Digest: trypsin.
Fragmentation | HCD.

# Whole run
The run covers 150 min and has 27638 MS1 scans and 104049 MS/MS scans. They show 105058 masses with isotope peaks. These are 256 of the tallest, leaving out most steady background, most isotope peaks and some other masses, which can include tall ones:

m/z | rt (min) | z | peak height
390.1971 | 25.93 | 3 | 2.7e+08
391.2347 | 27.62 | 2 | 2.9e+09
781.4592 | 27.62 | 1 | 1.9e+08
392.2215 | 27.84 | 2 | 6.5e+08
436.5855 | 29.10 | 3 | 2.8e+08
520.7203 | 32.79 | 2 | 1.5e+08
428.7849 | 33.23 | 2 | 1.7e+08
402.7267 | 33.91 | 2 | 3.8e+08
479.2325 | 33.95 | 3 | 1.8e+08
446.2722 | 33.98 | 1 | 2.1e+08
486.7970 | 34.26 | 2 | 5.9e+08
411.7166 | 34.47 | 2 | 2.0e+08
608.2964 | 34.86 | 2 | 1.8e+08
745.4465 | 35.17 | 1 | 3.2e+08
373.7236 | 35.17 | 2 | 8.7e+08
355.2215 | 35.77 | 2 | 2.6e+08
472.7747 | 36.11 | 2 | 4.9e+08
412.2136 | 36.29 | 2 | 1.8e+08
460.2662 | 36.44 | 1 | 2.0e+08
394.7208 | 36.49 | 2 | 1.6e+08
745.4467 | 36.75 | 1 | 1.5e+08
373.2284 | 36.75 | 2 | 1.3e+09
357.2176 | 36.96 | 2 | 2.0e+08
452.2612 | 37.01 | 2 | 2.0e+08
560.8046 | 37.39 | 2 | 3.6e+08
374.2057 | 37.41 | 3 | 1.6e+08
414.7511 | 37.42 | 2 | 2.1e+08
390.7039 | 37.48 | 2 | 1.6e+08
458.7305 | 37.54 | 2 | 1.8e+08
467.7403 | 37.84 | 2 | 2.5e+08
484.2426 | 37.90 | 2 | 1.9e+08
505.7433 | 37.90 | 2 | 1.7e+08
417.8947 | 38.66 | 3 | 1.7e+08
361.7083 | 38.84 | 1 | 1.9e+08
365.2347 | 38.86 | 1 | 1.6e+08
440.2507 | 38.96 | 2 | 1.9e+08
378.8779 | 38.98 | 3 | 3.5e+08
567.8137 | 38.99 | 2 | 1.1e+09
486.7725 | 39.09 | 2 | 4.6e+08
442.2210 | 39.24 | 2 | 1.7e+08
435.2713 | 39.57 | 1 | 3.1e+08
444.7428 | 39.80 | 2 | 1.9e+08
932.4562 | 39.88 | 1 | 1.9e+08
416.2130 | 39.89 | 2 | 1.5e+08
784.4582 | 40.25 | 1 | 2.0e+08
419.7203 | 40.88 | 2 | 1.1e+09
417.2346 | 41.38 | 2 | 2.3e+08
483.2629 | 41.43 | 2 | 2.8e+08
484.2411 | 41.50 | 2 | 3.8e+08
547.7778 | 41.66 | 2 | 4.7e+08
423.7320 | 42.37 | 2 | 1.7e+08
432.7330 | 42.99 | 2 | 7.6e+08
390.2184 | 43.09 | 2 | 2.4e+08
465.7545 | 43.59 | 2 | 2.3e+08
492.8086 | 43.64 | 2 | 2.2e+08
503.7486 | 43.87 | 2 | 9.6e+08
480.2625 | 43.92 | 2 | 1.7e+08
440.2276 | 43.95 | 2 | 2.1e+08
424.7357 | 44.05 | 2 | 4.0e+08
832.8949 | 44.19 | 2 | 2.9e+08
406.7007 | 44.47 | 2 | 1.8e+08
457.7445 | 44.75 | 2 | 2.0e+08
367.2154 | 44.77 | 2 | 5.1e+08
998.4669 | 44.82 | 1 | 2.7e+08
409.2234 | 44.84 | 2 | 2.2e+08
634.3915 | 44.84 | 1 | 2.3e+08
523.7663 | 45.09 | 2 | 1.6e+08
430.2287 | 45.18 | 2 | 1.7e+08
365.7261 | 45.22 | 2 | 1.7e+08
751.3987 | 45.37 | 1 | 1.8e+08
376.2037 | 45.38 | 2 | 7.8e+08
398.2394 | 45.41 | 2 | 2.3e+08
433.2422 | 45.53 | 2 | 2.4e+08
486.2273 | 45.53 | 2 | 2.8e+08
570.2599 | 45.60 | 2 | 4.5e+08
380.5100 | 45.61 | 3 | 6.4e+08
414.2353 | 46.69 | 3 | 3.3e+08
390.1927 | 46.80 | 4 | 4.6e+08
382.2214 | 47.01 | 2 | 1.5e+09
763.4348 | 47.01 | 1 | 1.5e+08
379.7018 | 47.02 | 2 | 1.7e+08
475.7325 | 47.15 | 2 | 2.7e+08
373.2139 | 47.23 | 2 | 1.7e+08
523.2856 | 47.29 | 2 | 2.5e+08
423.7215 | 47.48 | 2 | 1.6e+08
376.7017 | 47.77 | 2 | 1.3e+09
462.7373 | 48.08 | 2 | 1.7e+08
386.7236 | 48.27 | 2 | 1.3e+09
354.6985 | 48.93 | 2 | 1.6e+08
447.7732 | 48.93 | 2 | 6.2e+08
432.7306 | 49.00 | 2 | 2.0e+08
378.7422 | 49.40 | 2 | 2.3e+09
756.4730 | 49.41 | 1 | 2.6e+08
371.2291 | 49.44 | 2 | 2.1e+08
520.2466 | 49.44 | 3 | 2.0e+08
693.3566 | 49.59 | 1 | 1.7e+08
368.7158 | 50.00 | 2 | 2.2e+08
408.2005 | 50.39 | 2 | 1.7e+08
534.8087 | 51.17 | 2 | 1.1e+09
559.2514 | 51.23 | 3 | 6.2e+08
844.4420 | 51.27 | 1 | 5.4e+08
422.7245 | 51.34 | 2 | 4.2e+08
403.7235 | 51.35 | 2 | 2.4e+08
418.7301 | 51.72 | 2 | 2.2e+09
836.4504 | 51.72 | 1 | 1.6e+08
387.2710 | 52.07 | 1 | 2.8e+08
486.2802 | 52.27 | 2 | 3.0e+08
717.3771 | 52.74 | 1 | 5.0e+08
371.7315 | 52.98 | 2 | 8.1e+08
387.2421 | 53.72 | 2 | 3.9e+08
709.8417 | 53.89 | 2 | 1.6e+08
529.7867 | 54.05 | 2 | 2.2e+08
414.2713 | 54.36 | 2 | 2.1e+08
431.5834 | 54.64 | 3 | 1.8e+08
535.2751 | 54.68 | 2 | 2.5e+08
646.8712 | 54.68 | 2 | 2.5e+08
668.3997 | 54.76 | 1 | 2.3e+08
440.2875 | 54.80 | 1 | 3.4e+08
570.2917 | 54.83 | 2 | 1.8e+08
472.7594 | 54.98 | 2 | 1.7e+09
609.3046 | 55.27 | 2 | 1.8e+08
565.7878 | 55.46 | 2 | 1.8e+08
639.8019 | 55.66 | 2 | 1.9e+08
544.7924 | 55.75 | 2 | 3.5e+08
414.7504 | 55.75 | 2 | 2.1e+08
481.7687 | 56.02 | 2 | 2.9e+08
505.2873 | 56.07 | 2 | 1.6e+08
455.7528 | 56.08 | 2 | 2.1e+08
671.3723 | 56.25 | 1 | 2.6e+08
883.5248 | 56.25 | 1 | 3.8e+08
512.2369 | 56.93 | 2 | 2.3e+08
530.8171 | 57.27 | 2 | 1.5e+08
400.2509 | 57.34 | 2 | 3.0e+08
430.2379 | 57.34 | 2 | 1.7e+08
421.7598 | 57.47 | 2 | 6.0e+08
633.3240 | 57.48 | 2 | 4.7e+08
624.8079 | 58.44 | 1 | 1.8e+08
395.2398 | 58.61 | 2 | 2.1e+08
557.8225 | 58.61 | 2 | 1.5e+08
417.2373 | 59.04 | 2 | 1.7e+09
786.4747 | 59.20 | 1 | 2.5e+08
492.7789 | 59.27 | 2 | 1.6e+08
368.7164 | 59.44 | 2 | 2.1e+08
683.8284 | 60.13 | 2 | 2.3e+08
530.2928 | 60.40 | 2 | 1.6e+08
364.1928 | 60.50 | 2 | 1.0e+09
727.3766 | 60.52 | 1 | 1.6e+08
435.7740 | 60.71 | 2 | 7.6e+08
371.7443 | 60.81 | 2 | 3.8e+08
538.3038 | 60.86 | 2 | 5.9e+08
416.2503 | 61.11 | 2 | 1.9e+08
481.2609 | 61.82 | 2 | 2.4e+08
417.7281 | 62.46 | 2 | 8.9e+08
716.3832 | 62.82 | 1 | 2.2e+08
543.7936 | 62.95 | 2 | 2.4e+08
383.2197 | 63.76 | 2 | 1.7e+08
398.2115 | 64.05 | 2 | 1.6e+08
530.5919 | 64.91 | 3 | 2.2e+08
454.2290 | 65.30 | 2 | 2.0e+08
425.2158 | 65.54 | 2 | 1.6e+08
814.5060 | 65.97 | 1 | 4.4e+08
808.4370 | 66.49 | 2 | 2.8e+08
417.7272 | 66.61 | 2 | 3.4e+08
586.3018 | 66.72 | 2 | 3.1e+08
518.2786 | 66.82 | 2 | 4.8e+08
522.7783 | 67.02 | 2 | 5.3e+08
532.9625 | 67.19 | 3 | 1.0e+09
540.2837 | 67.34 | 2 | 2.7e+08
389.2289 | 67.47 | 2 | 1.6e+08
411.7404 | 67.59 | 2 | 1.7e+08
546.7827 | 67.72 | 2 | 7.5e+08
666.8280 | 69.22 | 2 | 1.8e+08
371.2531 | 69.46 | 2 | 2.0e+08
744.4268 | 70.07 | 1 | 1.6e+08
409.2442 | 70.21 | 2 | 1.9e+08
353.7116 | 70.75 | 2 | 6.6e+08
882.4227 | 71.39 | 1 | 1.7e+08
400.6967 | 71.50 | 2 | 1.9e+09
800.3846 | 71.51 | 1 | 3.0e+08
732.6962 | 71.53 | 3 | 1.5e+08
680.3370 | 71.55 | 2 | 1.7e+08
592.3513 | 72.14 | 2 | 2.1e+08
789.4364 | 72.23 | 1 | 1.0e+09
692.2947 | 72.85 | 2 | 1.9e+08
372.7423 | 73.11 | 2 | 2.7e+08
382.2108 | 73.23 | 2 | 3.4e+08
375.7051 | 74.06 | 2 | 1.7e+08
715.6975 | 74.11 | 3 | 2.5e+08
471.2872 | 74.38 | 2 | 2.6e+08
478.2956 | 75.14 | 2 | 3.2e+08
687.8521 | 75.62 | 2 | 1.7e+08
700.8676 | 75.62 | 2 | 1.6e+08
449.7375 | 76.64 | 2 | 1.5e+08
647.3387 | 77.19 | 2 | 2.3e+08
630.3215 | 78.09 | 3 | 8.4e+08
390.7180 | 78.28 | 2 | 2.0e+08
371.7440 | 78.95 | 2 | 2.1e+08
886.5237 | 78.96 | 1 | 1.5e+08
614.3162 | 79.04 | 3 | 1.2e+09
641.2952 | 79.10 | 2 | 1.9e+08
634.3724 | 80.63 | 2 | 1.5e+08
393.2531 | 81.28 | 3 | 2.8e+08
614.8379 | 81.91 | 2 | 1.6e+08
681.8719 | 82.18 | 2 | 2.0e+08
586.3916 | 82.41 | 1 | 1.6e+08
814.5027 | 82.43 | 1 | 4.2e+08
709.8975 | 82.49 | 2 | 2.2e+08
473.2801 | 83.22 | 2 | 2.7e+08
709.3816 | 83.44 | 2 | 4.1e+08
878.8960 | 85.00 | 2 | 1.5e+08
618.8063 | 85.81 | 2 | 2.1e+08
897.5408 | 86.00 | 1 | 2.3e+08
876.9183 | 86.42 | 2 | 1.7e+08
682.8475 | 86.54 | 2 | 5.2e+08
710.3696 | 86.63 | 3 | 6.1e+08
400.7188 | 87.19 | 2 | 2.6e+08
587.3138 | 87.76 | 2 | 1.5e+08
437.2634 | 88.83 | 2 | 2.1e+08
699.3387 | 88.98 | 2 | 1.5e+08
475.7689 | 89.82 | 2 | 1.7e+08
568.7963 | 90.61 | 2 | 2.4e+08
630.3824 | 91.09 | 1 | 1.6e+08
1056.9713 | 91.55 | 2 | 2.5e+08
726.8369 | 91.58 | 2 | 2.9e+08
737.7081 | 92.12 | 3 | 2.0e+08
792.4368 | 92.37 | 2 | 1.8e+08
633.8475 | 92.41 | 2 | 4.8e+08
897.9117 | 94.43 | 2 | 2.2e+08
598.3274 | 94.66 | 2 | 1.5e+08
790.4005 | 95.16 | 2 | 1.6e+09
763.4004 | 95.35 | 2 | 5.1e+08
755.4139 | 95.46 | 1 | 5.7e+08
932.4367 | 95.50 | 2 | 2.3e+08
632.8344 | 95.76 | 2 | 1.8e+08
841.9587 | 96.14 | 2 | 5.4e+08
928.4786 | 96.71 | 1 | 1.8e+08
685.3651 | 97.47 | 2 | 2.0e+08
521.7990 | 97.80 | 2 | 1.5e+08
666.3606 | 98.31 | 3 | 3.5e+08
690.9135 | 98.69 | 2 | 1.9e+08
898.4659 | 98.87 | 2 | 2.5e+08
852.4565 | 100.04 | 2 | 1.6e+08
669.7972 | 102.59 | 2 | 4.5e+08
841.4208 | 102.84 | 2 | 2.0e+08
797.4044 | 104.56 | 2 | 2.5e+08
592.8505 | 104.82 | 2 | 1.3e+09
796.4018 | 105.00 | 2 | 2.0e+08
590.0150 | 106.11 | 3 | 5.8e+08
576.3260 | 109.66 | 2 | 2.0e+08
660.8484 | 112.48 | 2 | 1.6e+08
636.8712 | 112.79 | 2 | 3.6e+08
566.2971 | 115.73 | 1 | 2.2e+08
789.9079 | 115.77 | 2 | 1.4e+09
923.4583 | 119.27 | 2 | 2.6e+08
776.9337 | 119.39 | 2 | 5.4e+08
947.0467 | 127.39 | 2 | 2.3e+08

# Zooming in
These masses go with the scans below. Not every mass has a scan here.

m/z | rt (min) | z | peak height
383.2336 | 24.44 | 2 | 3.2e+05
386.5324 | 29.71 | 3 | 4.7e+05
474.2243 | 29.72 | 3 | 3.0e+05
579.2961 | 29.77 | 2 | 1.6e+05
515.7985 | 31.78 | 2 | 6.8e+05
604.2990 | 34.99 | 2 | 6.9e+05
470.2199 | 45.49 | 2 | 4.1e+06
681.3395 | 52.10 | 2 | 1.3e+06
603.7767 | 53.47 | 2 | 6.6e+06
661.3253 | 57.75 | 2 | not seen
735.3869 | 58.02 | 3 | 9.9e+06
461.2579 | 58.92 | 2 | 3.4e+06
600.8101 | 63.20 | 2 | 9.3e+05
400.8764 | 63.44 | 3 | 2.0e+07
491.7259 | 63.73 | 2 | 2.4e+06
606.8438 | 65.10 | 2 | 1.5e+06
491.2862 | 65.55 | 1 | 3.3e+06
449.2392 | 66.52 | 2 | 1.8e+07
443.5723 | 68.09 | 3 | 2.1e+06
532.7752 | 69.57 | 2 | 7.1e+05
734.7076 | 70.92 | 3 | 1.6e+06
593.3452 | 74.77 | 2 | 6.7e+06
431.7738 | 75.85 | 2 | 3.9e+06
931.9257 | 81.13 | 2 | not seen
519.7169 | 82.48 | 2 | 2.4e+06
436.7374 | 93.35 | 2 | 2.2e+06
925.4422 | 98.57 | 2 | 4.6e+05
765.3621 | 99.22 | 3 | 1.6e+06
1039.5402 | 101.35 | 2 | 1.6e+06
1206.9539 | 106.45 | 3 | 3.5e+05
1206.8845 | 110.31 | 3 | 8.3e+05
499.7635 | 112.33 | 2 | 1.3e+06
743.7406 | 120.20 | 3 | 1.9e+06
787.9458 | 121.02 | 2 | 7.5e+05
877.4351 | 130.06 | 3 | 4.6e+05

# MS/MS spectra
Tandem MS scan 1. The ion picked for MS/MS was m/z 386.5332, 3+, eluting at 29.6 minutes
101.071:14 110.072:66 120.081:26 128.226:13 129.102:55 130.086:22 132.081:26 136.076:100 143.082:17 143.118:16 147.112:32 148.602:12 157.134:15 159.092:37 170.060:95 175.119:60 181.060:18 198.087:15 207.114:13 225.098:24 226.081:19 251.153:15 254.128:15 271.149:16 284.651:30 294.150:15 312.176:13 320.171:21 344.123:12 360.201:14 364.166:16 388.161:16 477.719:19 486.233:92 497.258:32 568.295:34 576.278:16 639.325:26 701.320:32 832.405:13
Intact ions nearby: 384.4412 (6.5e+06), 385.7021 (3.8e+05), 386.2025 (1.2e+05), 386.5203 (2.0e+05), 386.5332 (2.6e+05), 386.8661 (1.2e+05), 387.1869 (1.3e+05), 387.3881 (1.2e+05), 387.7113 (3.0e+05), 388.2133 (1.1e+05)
Candidate: QNYIAAGQHR
How sure: 99%
Labelled peaks: {"a1": 101.071, "immonium H": 110.072, "immonium Y": 136.076, "int AA": 143.082, "y1": 175.119, "b2-H2O": 225.098, "b2-NH3": 226.081, "y5^2": 284.651, "y2": 312.176, "y6^2": 320.171, "b3-H2O": 388.161, "y4": 497.258, "y5": 568.295, "y6": 639.325, "b7-NH3": 701.320}

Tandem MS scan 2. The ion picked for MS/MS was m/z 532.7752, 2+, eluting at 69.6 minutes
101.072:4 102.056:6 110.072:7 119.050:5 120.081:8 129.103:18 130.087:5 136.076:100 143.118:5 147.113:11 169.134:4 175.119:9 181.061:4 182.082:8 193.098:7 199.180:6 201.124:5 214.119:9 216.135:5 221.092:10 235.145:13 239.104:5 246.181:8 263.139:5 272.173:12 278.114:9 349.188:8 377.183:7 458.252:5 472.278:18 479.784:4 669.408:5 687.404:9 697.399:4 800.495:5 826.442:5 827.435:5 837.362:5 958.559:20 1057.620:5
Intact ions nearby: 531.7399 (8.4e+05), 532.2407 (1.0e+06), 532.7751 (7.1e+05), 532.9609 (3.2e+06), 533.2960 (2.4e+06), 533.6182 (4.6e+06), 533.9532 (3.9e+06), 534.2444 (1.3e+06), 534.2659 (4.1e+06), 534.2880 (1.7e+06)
Candidate: RGDIVGVEGY
How sure: 50%
Other candidates: something else, probability 50%
Labelled peaks: {"immonium E": 102.056, "immonium Y": 136.076, "y1": 182.082, "y2-H2O": 221.092, "y2": 239.104, "a7": 669.408, "b7": 697.399, "b8": 826.442}

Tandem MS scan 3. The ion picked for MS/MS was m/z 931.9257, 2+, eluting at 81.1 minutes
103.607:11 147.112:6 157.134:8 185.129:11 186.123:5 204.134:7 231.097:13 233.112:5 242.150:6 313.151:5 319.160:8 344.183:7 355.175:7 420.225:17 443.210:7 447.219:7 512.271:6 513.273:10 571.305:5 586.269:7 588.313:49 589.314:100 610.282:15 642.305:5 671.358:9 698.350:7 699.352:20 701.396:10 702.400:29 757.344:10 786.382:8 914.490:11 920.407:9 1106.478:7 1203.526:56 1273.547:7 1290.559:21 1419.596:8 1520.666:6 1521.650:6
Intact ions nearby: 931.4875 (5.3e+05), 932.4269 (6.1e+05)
Candidate: LAGTTESPGEYFYQDGK
How sure: 99%
Labelled peaks: {"y1": 147.112, "a2": 157.134, "b2": 185.129, "y2-H2O": 186.123, "y2": 204.134, "b3": 242.150, "y3": 319.160, "y4": 447.219, "y5": 610.282, "b7-H2O": 642.305, "y6": 757.344, "y7": 920.407, "y9": 1106.478, "y10": 1203.526, "y11-NH3": 1273.547, "y11": 1290.559, "y12": 1419.596, "y13": 1520.666}

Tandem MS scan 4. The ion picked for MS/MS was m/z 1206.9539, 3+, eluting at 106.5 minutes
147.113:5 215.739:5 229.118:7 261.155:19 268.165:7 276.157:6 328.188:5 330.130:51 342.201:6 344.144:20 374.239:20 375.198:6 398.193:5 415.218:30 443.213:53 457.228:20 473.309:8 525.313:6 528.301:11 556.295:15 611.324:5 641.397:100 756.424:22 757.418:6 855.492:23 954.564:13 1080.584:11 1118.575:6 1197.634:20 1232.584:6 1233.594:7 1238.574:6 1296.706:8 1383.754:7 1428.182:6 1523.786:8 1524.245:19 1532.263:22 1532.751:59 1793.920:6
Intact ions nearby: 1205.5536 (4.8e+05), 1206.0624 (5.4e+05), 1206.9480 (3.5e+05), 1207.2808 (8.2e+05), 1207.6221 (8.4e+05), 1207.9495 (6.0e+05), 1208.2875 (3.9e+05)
Candidate: VDDLIPLASRPQEEASATNNNSVNEVVDPAVLNK
How sure: 90%
Labelled peaks: {"y1": 147.113, "int DL": 229.118, "y2": 261.155, "int PAV": 268.165, "int EVV": 328.188, "b3": 330.130, "int DLI": 342.201, "int DDL": 344.144, "y3": 374.239, "a4": 415.218, "b4": 443.213, "int DDLI": 457.228, "y4": 473.309, "int PLASR": 525.313, "a5": 528.301, "b5": 556.295, "y6": 641.397, "y7": 756.424, "y8": 855.492, "y9": 954.564, "y11": 1197.634, "y12": 1296.706, "y13": 1383.754, "y29^2": 1532.263}

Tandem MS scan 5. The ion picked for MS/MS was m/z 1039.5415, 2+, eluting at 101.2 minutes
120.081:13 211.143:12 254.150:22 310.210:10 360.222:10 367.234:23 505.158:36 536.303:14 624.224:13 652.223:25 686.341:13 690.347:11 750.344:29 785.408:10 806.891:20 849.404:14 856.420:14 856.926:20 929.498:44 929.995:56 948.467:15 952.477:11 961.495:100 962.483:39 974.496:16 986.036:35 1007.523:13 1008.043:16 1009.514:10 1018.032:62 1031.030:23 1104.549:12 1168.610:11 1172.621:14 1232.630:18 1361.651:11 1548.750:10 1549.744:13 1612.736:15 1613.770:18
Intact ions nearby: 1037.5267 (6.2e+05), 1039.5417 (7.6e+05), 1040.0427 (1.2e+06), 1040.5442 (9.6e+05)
Candidate: not identified

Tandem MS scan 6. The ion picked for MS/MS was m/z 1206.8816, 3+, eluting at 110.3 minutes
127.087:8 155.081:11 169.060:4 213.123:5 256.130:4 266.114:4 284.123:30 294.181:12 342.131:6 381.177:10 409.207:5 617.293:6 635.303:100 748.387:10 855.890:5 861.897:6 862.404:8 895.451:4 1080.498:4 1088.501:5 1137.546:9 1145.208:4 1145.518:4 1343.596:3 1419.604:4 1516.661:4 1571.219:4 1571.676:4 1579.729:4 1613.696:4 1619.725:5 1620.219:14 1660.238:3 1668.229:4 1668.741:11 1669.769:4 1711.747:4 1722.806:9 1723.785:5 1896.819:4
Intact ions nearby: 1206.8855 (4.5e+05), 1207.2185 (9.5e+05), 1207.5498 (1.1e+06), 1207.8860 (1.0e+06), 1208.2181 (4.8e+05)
Candidate: (+42.01)-SGPPPPYEEQSSHLYGQPASSQDGNAFIPEDFK
How sure: 90%
Labelled peaks: {"int GP-CO": 127.087, "int GP": 155.081, "b2-H2O": 169.060, "a3": 256.130, "b3-H2O": 266.114, "b3": 284.123, "y2": 294.181, "int PED": 342.131, "b4": 381.177, "y3": 409.207, "y5-H2O": 617.293, "y5": 635.303, "y6": 748.387, "y16^2": 861.897, "y16^2 13C": 862.404, "y7": 895.451, "y10": 1137.546, "y28^2": 1571.219, "y29^2": 1619.725, "y29^2 13C": 1620.219, "y30^2": 1668.229, "y30^2 13C": 1668.741, "b15": 1711.747, "y16": 1722.806, "b17": 1896.819}

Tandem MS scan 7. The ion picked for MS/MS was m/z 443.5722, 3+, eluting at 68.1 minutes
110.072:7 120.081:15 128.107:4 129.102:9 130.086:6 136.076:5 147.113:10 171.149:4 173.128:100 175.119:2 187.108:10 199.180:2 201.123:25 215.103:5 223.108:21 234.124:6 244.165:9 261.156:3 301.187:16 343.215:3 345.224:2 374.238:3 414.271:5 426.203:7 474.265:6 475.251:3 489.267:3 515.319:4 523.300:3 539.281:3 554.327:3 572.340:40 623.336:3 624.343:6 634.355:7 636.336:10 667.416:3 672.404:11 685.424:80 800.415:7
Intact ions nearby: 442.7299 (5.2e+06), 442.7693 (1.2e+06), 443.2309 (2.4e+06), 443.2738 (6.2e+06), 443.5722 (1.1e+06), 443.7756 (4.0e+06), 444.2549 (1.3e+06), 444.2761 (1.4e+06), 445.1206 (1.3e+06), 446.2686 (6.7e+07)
Candidate: QSILDHPVGSFK selected as M+1
How sure: 50%
Other candidates: something else, probability 50%
Labelled peaks: {"immonium H": 110.072, "immonium F": 120.081, "y1-H2O": 129.102, "y1-NH3": 130.086, "y1": 147.113, "a3": 301.187, "b5-H2O": 539.281, "y6": 634.355}

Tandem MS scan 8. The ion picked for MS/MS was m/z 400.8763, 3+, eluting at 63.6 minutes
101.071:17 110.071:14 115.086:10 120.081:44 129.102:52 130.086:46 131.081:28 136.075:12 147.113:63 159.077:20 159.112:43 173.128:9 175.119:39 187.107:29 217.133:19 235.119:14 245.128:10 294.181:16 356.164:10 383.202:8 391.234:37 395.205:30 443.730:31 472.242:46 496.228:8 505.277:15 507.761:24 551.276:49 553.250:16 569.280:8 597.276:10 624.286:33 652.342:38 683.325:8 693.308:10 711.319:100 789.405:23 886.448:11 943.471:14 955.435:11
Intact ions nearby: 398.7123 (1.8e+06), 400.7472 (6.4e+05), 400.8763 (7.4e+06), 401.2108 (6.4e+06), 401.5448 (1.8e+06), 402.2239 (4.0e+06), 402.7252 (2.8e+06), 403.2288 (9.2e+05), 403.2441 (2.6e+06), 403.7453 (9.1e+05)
Candidate: VSAGPHFNPFK
How sure: 99%
Labelled peaks: {"immonium H": 110.071, "immonium F": 120.081, "y1-H2O": 129.102, "y1-NH3": 130.086, "int SA-CO": 131.081, "y1": 147.113, "int SA": 159.077, "a2": 159.112, "b2": 187.107, "int PF-CO": 217.133, "int PH": 235.119, "int PF": 245.128, "y2": 294.181, "y3": 391.234, "y6^2": 395.205, "y7^2": 443.730, "y8^2": 472.242, "int PHFN": 496.228, "y4": 505.277, "y9^2": 507.761, "y10^2": 551.276, "y5": 652.342, "y6": 789.405, "y7": 886.448, "y8": 943.471}

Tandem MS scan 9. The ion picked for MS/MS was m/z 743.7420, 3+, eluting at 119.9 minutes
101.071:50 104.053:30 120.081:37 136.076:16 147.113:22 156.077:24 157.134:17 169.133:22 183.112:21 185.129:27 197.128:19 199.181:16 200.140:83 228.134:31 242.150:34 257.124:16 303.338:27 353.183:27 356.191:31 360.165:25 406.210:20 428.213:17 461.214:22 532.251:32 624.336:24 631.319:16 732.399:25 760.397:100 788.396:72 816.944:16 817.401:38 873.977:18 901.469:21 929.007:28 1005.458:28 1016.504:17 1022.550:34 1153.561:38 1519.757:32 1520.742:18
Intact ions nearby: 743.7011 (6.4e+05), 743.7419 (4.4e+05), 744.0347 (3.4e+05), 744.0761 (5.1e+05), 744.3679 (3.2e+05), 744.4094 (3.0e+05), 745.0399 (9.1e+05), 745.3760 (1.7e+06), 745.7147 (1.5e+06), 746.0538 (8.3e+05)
Candidate: NLQQLLPVGLHDIPGIDC(+57.02)VK
How sure: 99%
Labelled peaks: {"immonium Q": 101.071, "y1": 147.113, "int PV-CO": 169.133, "int PV": 197.128, "a2": 200.140, "b2": 228.134, "int LQ": 242.150, "int QQ": 257.124, "b3": 356.191, "y3": 406.210, "y14^2": 760.397, "y7": 788.396, "y15^2": 816.944, "y8": 901.469, "y17-NH3^2": 929.007, "y9": 1016.504, "y10": 1153.561}

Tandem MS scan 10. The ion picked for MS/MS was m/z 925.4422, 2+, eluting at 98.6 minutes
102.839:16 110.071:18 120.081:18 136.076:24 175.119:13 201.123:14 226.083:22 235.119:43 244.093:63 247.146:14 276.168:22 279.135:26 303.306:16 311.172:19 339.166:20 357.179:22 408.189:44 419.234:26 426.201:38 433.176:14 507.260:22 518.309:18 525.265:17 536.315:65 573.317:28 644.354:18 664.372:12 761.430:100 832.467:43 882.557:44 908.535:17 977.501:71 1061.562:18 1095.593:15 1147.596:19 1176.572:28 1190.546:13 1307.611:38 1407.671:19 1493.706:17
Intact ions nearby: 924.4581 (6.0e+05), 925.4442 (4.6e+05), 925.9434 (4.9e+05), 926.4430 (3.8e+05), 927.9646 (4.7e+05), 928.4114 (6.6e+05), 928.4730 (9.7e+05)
Candidate: ENLSVMDNDAPGAPHLAV
How sure: 90%
Labelled peaks: {"immonium H": 110.071, "int LS": 201.123, "b2-H2O": 226.083, "int PH": 235.119, "b2": 244.093, "b3-H2O": 339.166, "b3": 357.179, "b4-H2O": 426.201, "int SVMD": 433.176, "b5-H2O": 525.265, "y5": 536.315, "int PGAPHL": 573.317, "y7": 664.372, "y8": 761.430, "y9": 832.467, "y12": 1176.572, "y13": 1307.611, "y15": 1493.706}

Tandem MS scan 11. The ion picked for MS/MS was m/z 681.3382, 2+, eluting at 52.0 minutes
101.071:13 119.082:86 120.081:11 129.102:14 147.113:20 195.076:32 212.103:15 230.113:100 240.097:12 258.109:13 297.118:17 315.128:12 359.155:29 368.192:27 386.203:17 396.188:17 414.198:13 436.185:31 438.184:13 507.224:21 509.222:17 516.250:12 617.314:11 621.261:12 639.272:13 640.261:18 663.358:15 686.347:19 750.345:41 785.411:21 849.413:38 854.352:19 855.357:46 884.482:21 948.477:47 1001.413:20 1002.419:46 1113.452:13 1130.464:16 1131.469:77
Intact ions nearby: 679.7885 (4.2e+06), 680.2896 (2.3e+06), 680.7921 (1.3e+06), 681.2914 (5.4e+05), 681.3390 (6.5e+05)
Candidate: unidentified

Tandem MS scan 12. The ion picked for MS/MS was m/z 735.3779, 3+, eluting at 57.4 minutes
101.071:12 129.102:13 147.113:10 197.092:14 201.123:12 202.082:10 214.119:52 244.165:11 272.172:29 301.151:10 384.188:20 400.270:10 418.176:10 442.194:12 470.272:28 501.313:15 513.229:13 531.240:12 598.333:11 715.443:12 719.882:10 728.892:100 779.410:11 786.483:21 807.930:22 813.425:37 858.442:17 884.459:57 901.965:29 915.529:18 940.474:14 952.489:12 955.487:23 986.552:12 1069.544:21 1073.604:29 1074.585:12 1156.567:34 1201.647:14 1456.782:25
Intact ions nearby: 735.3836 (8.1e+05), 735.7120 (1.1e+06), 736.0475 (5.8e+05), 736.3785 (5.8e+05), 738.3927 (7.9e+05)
Candidate: VNSTSTGTPSAQSAEATLTKPR
How sure: 99%
Labelled peaks: {"immonium Q": 101.071, "b2-NH3": 197.092, "int NS": 202.082, "b2": 214.119, "y2": 272.172, "b3": 301.151, "b4-H2O": 384.188, "y3": 400.270, "y4": 501.313, "y6": 715.443, "y14-H2O^2": 719.882, "y14^2": 728.892, "y15^2": 779.410, "y7": 786.483, "y16^2": 807.930, "y17^2": 858.442, "y18^2": 901.965, "y8": 915.529, "y19^2": 952.489, "y9": 986.552, "y10": 1073.604, "y11": 1201.647, "y14": 1456.782}

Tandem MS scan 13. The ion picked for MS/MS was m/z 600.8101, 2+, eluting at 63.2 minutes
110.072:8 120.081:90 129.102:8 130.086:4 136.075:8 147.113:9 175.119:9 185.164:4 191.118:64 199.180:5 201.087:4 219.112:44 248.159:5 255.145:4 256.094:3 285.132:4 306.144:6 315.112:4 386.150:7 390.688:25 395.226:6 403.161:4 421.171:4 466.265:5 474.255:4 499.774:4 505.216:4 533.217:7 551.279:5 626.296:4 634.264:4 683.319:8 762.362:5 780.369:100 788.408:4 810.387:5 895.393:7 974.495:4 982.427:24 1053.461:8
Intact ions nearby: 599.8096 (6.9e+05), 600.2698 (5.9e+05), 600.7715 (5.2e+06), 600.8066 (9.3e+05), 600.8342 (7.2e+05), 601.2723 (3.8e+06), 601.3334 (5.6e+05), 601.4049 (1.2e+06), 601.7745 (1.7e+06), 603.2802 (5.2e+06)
Candidate: VSAGPHFNPFK
How sure: 30%
Other candidates: something else, probability 70%
Labelled peaks: {"immonium H": 110.072, "immonium F": 120.081, "y1-H2O": 129.102, "y1-NH3": 130.086, "y1": 147.113, "y10^2": 551.279, "b8": 810.387}

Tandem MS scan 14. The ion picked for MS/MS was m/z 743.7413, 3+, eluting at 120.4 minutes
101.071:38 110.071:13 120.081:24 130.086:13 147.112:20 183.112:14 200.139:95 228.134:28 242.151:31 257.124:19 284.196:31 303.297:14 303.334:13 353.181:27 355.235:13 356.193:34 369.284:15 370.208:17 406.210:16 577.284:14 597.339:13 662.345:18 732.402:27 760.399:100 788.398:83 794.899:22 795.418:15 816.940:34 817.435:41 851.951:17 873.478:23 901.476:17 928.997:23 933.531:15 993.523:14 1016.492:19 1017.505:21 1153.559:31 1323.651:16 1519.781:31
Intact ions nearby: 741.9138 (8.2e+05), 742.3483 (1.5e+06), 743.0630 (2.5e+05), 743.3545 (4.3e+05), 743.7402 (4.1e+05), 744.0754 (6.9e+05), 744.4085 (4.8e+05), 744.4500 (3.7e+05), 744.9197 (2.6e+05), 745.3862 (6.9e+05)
Same precursor as scan 9. Recurring here: scan 9's y1, y3, y7, y8, y9, y10, y14^2 and y15^2.
Candidate: NLQQLLPVGLHDIPGIDC(+57.02)VK
How sure: 99%
Labelled peaks: {"immonium Q": 101.071, "immonium H": 110.071, "y1-NH3": 130.086, "y1": 147.112, "a2": 200.139, "b2": 228.134, "int LQ": 242.151, "int QQ": 257.124, "int QLL": 355.235, "b3": 356.193, "int LQQ": 370.208, "y3": 406.210, "y10^2": 577.284, "b5": 597.339, "y12^2": 662.345, "y14^2": 760.399, "y7": 788.398, "y15^2": 816.940, "y15^2 13C": 817.435, "y16^2": 873.478, "y8": 901.476, "y17-NH3^2": 928.997, "y9": 1016.492, "y10": 1153.559, "y12": 1323.651, "y14": 1519.781}

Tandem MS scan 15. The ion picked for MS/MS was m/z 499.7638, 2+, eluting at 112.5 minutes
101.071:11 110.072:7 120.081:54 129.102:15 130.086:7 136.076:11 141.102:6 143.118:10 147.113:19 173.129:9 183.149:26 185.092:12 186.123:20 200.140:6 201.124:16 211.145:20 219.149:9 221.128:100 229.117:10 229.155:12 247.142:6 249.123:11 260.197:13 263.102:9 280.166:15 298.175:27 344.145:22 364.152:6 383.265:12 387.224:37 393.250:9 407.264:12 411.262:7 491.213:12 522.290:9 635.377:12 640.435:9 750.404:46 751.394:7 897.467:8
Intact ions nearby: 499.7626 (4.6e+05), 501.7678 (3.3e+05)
Candidate: TFDLDFLK
How sure: 99%
Labelled peaks: {"immonium F": 120.081, "y1-H2O": 129.102, "y1-NH3": 130.086, "y1": 147.113, "int DL-CO": 201.124, "a2": 221.128, "int DL": 229.117, "b2": 249.123, "y2": 260.197, "int FD": 263.102, "int DLD": 344.145, "b3": 364.152, "y3": 407.264, "int FDLD": 491.213, "y4": 522.290, "y5": 635.377, "y6": 750.404, "y7": 897.467}

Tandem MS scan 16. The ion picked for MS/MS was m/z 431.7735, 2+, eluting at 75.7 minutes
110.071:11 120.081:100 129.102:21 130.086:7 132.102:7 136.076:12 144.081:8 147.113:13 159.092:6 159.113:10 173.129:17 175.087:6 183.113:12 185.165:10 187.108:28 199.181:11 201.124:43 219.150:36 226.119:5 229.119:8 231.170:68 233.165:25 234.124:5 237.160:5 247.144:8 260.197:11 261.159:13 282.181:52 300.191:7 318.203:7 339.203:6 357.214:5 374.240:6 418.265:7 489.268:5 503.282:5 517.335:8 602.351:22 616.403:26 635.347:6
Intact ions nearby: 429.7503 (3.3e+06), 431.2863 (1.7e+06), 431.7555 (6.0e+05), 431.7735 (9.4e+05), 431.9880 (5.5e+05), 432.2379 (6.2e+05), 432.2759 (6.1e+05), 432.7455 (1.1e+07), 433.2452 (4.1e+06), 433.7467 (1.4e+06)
Candidate: FVVVSALK
How sure: 98%
Labelled peaks: {"immonium F": 120.081, "y1-H2O": 129.102, "y1-NH3": 130.086, "y1": 147.113, "y4-NH3^2": 201.124, "a2": 219.150, "b2": 247.144, "y2": 260.197, "y6-NH3^2": 300.191, "int VVSA": 357.214, "y4": 418.265, "y5": 517.335, "y6": 616.403}

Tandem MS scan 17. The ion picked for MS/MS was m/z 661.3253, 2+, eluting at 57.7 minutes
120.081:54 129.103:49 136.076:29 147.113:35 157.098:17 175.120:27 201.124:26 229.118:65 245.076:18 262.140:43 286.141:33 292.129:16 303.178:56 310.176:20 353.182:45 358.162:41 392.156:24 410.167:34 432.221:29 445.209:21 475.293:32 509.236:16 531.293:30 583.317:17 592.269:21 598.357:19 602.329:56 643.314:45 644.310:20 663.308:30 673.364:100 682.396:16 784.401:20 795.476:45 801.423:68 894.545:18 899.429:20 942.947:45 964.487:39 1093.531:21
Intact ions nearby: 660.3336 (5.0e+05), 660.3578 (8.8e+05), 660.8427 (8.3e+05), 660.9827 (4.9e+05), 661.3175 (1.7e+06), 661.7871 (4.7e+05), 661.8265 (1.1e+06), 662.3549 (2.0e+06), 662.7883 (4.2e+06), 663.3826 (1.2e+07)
Candidate: LDEYQAAVEQR
How sure: 99%
Labelled peaks: {"immonium Y": 136.076, "y1": 175.120, "a2": 201.124, "b2": 229.118, "int DE": 245.076, "int YQ": 292.129, "y2": 303.178, "b3": 358.162, "y3": 432.221, "y4": 531.293, "y5": 602.329, "y6": 673.364, "y7-NH3": 784.401, "y7": 801.423, "y8": 964.487, "y9": 1093.531}

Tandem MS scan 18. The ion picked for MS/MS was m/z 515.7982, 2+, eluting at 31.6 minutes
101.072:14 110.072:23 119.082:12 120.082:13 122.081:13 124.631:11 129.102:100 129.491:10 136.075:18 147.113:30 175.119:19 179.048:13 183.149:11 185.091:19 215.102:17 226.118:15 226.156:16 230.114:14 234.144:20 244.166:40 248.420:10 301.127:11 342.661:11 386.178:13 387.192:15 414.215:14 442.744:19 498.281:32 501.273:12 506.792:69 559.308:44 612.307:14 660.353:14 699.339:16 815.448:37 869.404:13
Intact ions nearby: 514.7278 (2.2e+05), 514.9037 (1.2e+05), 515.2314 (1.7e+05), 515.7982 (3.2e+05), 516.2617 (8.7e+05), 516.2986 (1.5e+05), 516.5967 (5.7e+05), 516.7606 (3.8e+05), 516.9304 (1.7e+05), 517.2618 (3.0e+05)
Candidate: no peptide assigned

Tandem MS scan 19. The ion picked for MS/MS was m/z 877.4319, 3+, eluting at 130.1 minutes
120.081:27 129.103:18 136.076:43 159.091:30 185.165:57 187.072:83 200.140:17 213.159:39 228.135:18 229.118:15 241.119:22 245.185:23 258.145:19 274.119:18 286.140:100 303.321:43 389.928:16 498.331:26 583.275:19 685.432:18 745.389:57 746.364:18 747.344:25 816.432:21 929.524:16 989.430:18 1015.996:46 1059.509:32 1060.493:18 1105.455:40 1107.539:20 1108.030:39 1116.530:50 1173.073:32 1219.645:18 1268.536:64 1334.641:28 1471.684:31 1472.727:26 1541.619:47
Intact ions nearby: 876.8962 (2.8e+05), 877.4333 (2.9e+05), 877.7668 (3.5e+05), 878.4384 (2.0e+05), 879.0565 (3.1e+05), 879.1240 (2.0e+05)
Candidate: DAVINSPSEFVHDAFSNDALNVLR
How sure: 90%
Labelled peaks: {"immonium F": 120.081, "int VI-CO": 185.165, "b2": 187.072, "int IN-CO": 200.140, "int VI": 213.159, "int IN": 228.135, "a3": 258.145, "b3": 286.140, "b6-NH3": 583.275, "y6": 685.432, "y18^2": 1015.996, "y19^2": 1059.509, "b10": 1060.493, "y20-H2O^2": 1107.539, "y20-NH3^2": 1108.030, "y20^2": 1116.530, "y21^2": 1173.073, "y11": 1219.645}

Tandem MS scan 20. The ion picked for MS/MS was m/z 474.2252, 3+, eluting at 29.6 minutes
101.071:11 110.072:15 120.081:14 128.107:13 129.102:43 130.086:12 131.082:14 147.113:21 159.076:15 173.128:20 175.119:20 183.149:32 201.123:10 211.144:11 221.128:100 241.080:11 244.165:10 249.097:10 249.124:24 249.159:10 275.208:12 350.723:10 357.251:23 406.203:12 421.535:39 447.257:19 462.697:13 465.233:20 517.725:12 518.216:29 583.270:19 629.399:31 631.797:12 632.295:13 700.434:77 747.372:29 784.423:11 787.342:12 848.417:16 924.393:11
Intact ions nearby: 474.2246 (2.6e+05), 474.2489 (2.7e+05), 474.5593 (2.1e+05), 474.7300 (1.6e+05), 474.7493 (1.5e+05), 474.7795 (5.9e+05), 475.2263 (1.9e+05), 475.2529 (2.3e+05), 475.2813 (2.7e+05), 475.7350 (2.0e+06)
Candidate: ASPIQHEHDSGSR
How sure: 99%
Labelled peaks: {"immonium Q": 101.071, "immonium H": 110.072, "a2": 131.082, "b2": 159.076, "y1": 175.119, "y4": 406.203, "y11^3": 421.535, "y8^2": 462.697, "y9-H2O^2": 517.725, "y9-NH3^2": 518.216, "y10^2": 583.270, "y11^2": 631.797, "y11^2 13C": 632.295, "y7": 787.342, "y8": 924.393}

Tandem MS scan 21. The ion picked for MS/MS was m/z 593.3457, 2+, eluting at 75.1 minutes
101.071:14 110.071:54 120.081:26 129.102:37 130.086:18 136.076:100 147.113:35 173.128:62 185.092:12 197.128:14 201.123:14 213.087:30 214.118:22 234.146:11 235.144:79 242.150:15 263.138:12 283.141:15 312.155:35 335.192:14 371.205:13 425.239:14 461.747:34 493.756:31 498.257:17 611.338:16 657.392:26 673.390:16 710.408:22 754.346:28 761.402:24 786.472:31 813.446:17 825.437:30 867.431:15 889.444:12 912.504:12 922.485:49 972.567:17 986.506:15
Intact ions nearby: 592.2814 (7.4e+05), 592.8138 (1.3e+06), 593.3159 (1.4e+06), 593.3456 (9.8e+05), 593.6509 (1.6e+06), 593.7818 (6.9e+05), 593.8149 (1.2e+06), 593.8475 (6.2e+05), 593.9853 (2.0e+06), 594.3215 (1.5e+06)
Candidate: VNSVLVENALK
How sure: 90%
Labelled peaks: {"y1-H2O": 129.102, "y1-NH3": 130.086, "y1": 147.113, "b2": 214.118, "b3-H2O": 283.141, "y6": 673.390, "y7": 786.472, "y9": 972.567}
Probably co-isolated: HGINTSSGIVSELIHSK, 3+, precursor 593.65. Ions: y2 234.146, y3 371.205, b8 754.346, y7 813.446, b9 867.431

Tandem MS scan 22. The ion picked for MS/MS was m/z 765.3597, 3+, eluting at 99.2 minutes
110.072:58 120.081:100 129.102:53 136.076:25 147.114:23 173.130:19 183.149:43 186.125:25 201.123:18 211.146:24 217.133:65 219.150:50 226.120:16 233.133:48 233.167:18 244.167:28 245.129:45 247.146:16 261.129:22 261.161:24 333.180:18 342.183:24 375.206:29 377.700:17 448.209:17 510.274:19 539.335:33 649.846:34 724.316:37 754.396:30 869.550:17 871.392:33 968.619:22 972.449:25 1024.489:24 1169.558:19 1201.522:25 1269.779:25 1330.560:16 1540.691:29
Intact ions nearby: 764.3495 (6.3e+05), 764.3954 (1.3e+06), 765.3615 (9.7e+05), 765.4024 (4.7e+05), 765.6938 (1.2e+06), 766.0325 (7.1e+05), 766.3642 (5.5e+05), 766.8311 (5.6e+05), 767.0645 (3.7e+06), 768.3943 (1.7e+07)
Candidate: PFLSTHAPIENDTFFEDADK
How sure: 99%
Labelled peaks: {"immonium H": 110.072, "immonium F": 120.081, "y1-H2O": 129.102, "y1": 147.114, "int PI-CO": 183.149, "int PI": 211.146, "a2": 217.133, "int FL-CO": 233.167, "b2": 245.129, "int FL": 261.161, "y3": 333.180, "b6^2": 342.183, "b7^2": 377.700, "y4": 448.209, "y6": 724.316, "b7": 754.396, "y7": 871.392, "y8": 972.449, "y10": 1201.522, "y11": 1330.560, "y13": 1540.691}

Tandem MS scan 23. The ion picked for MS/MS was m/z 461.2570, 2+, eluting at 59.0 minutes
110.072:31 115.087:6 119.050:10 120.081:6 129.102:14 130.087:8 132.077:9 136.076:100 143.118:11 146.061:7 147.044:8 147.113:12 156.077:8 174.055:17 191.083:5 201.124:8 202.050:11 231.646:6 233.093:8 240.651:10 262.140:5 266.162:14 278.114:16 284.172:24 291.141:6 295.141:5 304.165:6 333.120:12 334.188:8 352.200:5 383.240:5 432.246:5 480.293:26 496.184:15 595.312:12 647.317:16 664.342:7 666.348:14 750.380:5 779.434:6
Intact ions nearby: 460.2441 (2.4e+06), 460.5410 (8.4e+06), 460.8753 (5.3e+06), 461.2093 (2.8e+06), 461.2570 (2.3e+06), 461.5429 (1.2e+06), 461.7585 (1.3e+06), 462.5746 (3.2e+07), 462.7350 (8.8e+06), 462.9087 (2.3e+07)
Candidate: AALAYGLDK
How sure: 50%
Other candidates: AAIAYGLDK, probability 50%
Leucine and isoleucine cannot be told apart here.
Labelled peaks, taking the likeliest candidate: {"a2": 115.087, "y1-H2O": 129.102, "y1-NH3": 130.087, "immonium Y": 136.076, "y1": 147.113, "y2": 262.140, "y4": 432.246, "y5": 595.312, "y6": 666.348, "y7": 779.434}

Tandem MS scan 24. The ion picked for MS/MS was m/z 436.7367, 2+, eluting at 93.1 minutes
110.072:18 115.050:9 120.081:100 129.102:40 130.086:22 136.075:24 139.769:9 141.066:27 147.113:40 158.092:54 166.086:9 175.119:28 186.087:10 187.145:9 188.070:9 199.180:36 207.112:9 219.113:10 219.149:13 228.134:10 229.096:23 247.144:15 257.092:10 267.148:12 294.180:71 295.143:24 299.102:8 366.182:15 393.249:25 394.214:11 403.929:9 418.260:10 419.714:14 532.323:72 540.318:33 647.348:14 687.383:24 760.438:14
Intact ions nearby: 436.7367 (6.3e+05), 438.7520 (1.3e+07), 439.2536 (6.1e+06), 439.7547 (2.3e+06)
Candidate: NAFFVFK
How sure: 99%
Labelled peaks: {"immonium F": 120.081, "y1-H2O": 129.102, "y1-NH3": 130.086, "y1": 147.113, "a2": 158.092, "b2": 186.087, "int AF": 219.113, "int FV-CO": 219.149, "int FV": 247.144, "int FF-CO": 267.148, "y2": 294.180, "int FF": 295.143, "int AFF": 366.182, "y3": 393.249, "int FFV": 394.214, "y4": 540.318, "y5": 687.383}

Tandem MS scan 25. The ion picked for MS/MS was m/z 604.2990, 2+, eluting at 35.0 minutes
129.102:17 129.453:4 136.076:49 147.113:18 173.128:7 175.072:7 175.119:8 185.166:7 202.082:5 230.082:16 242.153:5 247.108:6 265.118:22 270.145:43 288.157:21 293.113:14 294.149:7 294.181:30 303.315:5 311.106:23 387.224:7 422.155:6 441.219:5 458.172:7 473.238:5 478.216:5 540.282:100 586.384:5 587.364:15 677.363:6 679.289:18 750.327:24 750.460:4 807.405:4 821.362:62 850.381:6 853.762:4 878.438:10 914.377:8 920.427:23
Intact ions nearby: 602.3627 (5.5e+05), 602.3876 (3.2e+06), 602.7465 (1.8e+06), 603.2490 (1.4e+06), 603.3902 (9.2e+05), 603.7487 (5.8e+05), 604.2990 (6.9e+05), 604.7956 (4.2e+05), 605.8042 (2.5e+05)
Candidate: SSLVAASNSDEK
How sure: 90%
Labelled peaks: {"y1-H2O": 129.102, "y1": 147.113, "b2": 175.072, "b3-H2O": 270.145, "b3": 288.157, "b4": 387.224, "y4": 478.216, "y6": 679.289, "y7": 750.327, "y8": 821.362, "y9": 920.427}

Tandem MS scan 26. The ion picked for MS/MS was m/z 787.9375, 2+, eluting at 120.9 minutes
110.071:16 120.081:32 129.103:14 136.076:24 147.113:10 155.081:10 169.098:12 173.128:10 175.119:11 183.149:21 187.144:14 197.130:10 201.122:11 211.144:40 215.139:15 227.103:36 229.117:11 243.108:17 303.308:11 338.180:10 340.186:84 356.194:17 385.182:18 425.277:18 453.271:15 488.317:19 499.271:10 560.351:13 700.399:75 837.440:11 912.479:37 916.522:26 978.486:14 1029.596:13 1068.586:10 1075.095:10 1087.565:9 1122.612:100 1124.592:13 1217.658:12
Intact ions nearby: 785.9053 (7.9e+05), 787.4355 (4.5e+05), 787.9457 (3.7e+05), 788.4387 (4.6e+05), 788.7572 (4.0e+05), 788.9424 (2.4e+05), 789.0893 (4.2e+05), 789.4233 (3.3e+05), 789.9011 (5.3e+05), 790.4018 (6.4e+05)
Candidate: LPELPLPDPDISIR
How sure: 90%
Labelled peaks: {"int IS-CO": 173.128, "y1": 175.119, "a2": 183.149, "int IS": 201.122, "b2": 211.144, "int PE": 227.103, "int DI": 229.117, "b3": 340.186, "a4": 425.277, "b4": 453.271, "y4": 488.317, "y6": 700.399, "y8": 912.479, "b10": 1087.565, "y10": 1122.612}

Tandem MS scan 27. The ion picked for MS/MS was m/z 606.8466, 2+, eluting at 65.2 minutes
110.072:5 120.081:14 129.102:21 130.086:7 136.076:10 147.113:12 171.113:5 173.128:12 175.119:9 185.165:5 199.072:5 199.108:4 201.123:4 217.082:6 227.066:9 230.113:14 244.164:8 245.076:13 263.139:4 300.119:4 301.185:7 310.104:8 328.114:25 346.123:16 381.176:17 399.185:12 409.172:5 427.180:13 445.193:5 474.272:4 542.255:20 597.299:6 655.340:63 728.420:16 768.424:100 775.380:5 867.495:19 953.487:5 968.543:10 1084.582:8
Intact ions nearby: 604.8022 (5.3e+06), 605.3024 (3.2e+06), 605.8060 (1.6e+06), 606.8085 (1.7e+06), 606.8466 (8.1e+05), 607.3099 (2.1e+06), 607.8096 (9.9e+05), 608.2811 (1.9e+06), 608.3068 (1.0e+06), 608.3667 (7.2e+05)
Candidate: KDQIPEELLK
How sure: 90%
Labelled peaks: {"y1-H2O": 129.102, "y1-NH3": 130.086, "y1": 147.113, "y6": 728.420, "b8": 953.487, "y9": 1084.582}

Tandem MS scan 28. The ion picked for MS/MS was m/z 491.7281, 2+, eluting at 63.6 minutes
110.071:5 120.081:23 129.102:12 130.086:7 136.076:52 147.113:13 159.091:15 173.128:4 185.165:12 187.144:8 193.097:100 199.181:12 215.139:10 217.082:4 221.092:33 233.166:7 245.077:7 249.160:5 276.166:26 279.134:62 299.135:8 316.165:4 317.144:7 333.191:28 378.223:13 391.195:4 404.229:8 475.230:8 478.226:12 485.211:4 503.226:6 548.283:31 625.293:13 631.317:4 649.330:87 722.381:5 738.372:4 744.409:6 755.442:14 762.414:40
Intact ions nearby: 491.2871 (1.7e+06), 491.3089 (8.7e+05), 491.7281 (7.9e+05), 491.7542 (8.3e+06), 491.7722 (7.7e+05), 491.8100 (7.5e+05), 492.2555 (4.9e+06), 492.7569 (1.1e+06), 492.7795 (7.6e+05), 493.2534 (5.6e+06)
Candidate: EDLFSDTR
How sure: 90%
Labelled peaks: {"immonium F": 120.081, "a2": 217.082, "b2": 245.077, "y2": 276.166, "y3": 391.195, "y4": 478.226, "y5": 625.293, "y6": 738.372}

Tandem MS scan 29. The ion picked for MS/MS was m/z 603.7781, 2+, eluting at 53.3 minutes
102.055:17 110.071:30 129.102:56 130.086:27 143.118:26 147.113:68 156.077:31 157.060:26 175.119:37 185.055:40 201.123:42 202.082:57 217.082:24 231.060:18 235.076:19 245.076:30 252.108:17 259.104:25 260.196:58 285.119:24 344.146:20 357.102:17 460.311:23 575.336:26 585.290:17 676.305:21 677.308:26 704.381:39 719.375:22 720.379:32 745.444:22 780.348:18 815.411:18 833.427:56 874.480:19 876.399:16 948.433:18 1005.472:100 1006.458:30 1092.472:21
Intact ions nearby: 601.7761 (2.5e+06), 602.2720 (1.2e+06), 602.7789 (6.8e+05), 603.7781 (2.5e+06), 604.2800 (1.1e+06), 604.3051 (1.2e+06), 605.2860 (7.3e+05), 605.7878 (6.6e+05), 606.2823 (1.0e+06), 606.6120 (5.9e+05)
Candidate: SNGDEEDSILK
How sure: 99%
Labelled peaks: {"immonium E": 102.055, "y1-H2O": 129.102, "y1-NH3": 130.086, "y1": 147.113, "b2-NH3": 185.055, "int SI": 201.123, "b2": 202.082, "int DE-CO": 217.082, "int DE": 245.076, "b3": 259.104, "y2": 260.196, "b4-NH3": 357.102, "y4": 460.311, "y5": 575.336, "y6": 704.381, "y7-H2O": 815.411, "y7": 833.427, "y9": 1005.472}

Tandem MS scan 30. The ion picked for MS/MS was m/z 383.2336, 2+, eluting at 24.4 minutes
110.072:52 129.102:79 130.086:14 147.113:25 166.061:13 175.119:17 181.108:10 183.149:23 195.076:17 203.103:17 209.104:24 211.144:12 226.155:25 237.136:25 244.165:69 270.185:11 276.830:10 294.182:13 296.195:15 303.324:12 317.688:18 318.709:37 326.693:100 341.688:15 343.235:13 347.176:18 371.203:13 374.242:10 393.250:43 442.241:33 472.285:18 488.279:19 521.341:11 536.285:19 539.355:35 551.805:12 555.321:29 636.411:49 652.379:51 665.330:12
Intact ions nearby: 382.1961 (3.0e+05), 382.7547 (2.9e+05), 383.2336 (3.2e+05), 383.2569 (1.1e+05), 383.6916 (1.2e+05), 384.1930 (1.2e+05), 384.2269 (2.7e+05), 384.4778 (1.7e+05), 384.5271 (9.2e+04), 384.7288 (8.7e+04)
Candidate: IPLAHSK
How sure: 90%
Labelled peaks: {"immonium H": 110.072, "y1-H2O": 129.102, "y1-NH3": 130.086, "y1": 147.113, "a2": 183.149, "b2": 211.144, "y6-H2O^2": 317.688, "y6^2": 326.693, "y3": 371.203, "y4": 442.241, "y5": 555.321, "y6": 652.379}

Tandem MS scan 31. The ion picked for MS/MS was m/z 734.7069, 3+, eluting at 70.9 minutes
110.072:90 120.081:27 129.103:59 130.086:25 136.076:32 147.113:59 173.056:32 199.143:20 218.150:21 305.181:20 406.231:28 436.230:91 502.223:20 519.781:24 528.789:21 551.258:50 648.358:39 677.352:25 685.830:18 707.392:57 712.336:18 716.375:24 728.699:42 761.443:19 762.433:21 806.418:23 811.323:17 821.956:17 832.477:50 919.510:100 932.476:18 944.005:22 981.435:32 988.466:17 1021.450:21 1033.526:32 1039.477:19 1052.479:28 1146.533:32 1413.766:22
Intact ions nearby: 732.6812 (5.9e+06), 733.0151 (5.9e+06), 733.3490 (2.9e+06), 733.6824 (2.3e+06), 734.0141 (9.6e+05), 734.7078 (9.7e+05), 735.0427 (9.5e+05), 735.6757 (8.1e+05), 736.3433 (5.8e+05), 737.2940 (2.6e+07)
Candidate: GDGSDQTKPLFHSAILETSAK
How sure: 99%
Labelled peaks: {"immonium H": 110.072, "immonium F": 120.081, "y1-H2O": 129.103, "y1-NH3": 130.086, "y1": 147.113, "b2": 173.056, "y2": 218.150, "y3": 305.181, "y4": 406.231, "y10-H2O^2": 519.781, "y10^2": 528.789, "y6": 648.358, "b13^2": 685.830, "y13^2": 707.392, "b14-H2O^2": 712.336, "parent-H2O^3": 728.699, "y7": 761.443, "y14-H2O^2": 762.433, "y15^2": 821.956, "y8": 832.477, "y9": 919.510, "b11": 1146.533, "y13": 1413.766}

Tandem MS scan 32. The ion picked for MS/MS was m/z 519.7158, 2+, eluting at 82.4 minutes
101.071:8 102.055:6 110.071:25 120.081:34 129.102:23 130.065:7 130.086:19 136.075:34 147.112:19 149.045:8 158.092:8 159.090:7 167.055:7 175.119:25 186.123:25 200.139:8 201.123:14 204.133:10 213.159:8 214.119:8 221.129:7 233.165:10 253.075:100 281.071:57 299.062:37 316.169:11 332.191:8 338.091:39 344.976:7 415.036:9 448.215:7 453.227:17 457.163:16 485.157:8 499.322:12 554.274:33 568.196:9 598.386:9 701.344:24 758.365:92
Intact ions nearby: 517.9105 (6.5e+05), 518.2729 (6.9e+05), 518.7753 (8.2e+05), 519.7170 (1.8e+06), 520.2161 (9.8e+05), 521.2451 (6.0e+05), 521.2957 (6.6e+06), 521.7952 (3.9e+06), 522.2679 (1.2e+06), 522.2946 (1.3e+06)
Candidate: C(+39.99)HGFTFMR
How sure: 90%
Labelled peaks: {"immonium H": 110.071, "immonium F": 120.081, "y1-NH3": 158.092, "y1": 175.119, "a2": 253.075, "b2": 281.071, "b3": 338.091, "y7^2": 448.215, "y3": 453.227, "a4": 457.163, "b4": 485.157, "y4": 554.274, "b5-H2O": 568.196, "y5": 701.344, "y6": 758.365}

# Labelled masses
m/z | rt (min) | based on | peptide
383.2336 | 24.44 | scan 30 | IPLAHSK
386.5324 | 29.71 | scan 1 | QNYIAAGQHR
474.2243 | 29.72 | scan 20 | ASPIQHEHDSGSR
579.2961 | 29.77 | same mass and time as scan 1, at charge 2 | QNYIAAGQHR
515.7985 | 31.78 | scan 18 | unknown
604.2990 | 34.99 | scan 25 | SSLVAASNSDEK
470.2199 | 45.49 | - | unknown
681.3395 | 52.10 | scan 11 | unknown
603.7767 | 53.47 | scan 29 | SNGDEEDSILK
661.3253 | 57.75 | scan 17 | LDEYQAAVEQR
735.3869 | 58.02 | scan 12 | VNSTSTGTPSAQSAEATLTKPR
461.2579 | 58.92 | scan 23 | AALAYGLDK (I or L uncertain)
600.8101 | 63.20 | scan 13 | VSAGPHFNPFK (only a guess)
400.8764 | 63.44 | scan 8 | VSAGPHFNPFK
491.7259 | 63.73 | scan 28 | EDLFSDTR
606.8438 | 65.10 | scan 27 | KDQIPEELLK
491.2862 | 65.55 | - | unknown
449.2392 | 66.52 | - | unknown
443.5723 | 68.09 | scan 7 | QSILDHPVGSFK selected as M+1 (uncertain)
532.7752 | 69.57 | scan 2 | RGDIVGVEGY (only a guess)
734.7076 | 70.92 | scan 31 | GDGSDQTKPLFHSAILETSAK
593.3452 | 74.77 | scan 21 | VNSVLVENALK
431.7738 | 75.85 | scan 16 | FVVVSALK
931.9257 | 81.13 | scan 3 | LAGTTESPGEYFYQDGK
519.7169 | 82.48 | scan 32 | C(+39.99)HGFTFMR
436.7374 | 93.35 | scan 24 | NAFFVFK
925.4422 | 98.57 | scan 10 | ENLSVMDNDAPGAPHLAV
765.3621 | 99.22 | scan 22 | PFLSTHAPIENDTFFEDADK
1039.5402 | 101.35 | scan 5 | unknown
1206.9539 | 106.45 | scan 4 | VDDLIPLASRPQEEASATNNNSVNEVVDPAVLNK
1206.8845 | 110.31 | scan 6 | (+42.01)-SGPPPPYEEQSSHLYGQPASSQDGNAFIPEDFK
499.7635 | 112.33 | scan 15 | TFDLDFLK
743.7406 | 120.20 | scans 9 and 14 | NLQQLLPVGLHDIPGIDC(+57.02)VK
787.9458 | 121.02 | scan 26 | LPELPLPDPDISIR
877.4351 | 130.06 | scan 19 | DAVINSPSEFVHDAFSNDALNVLR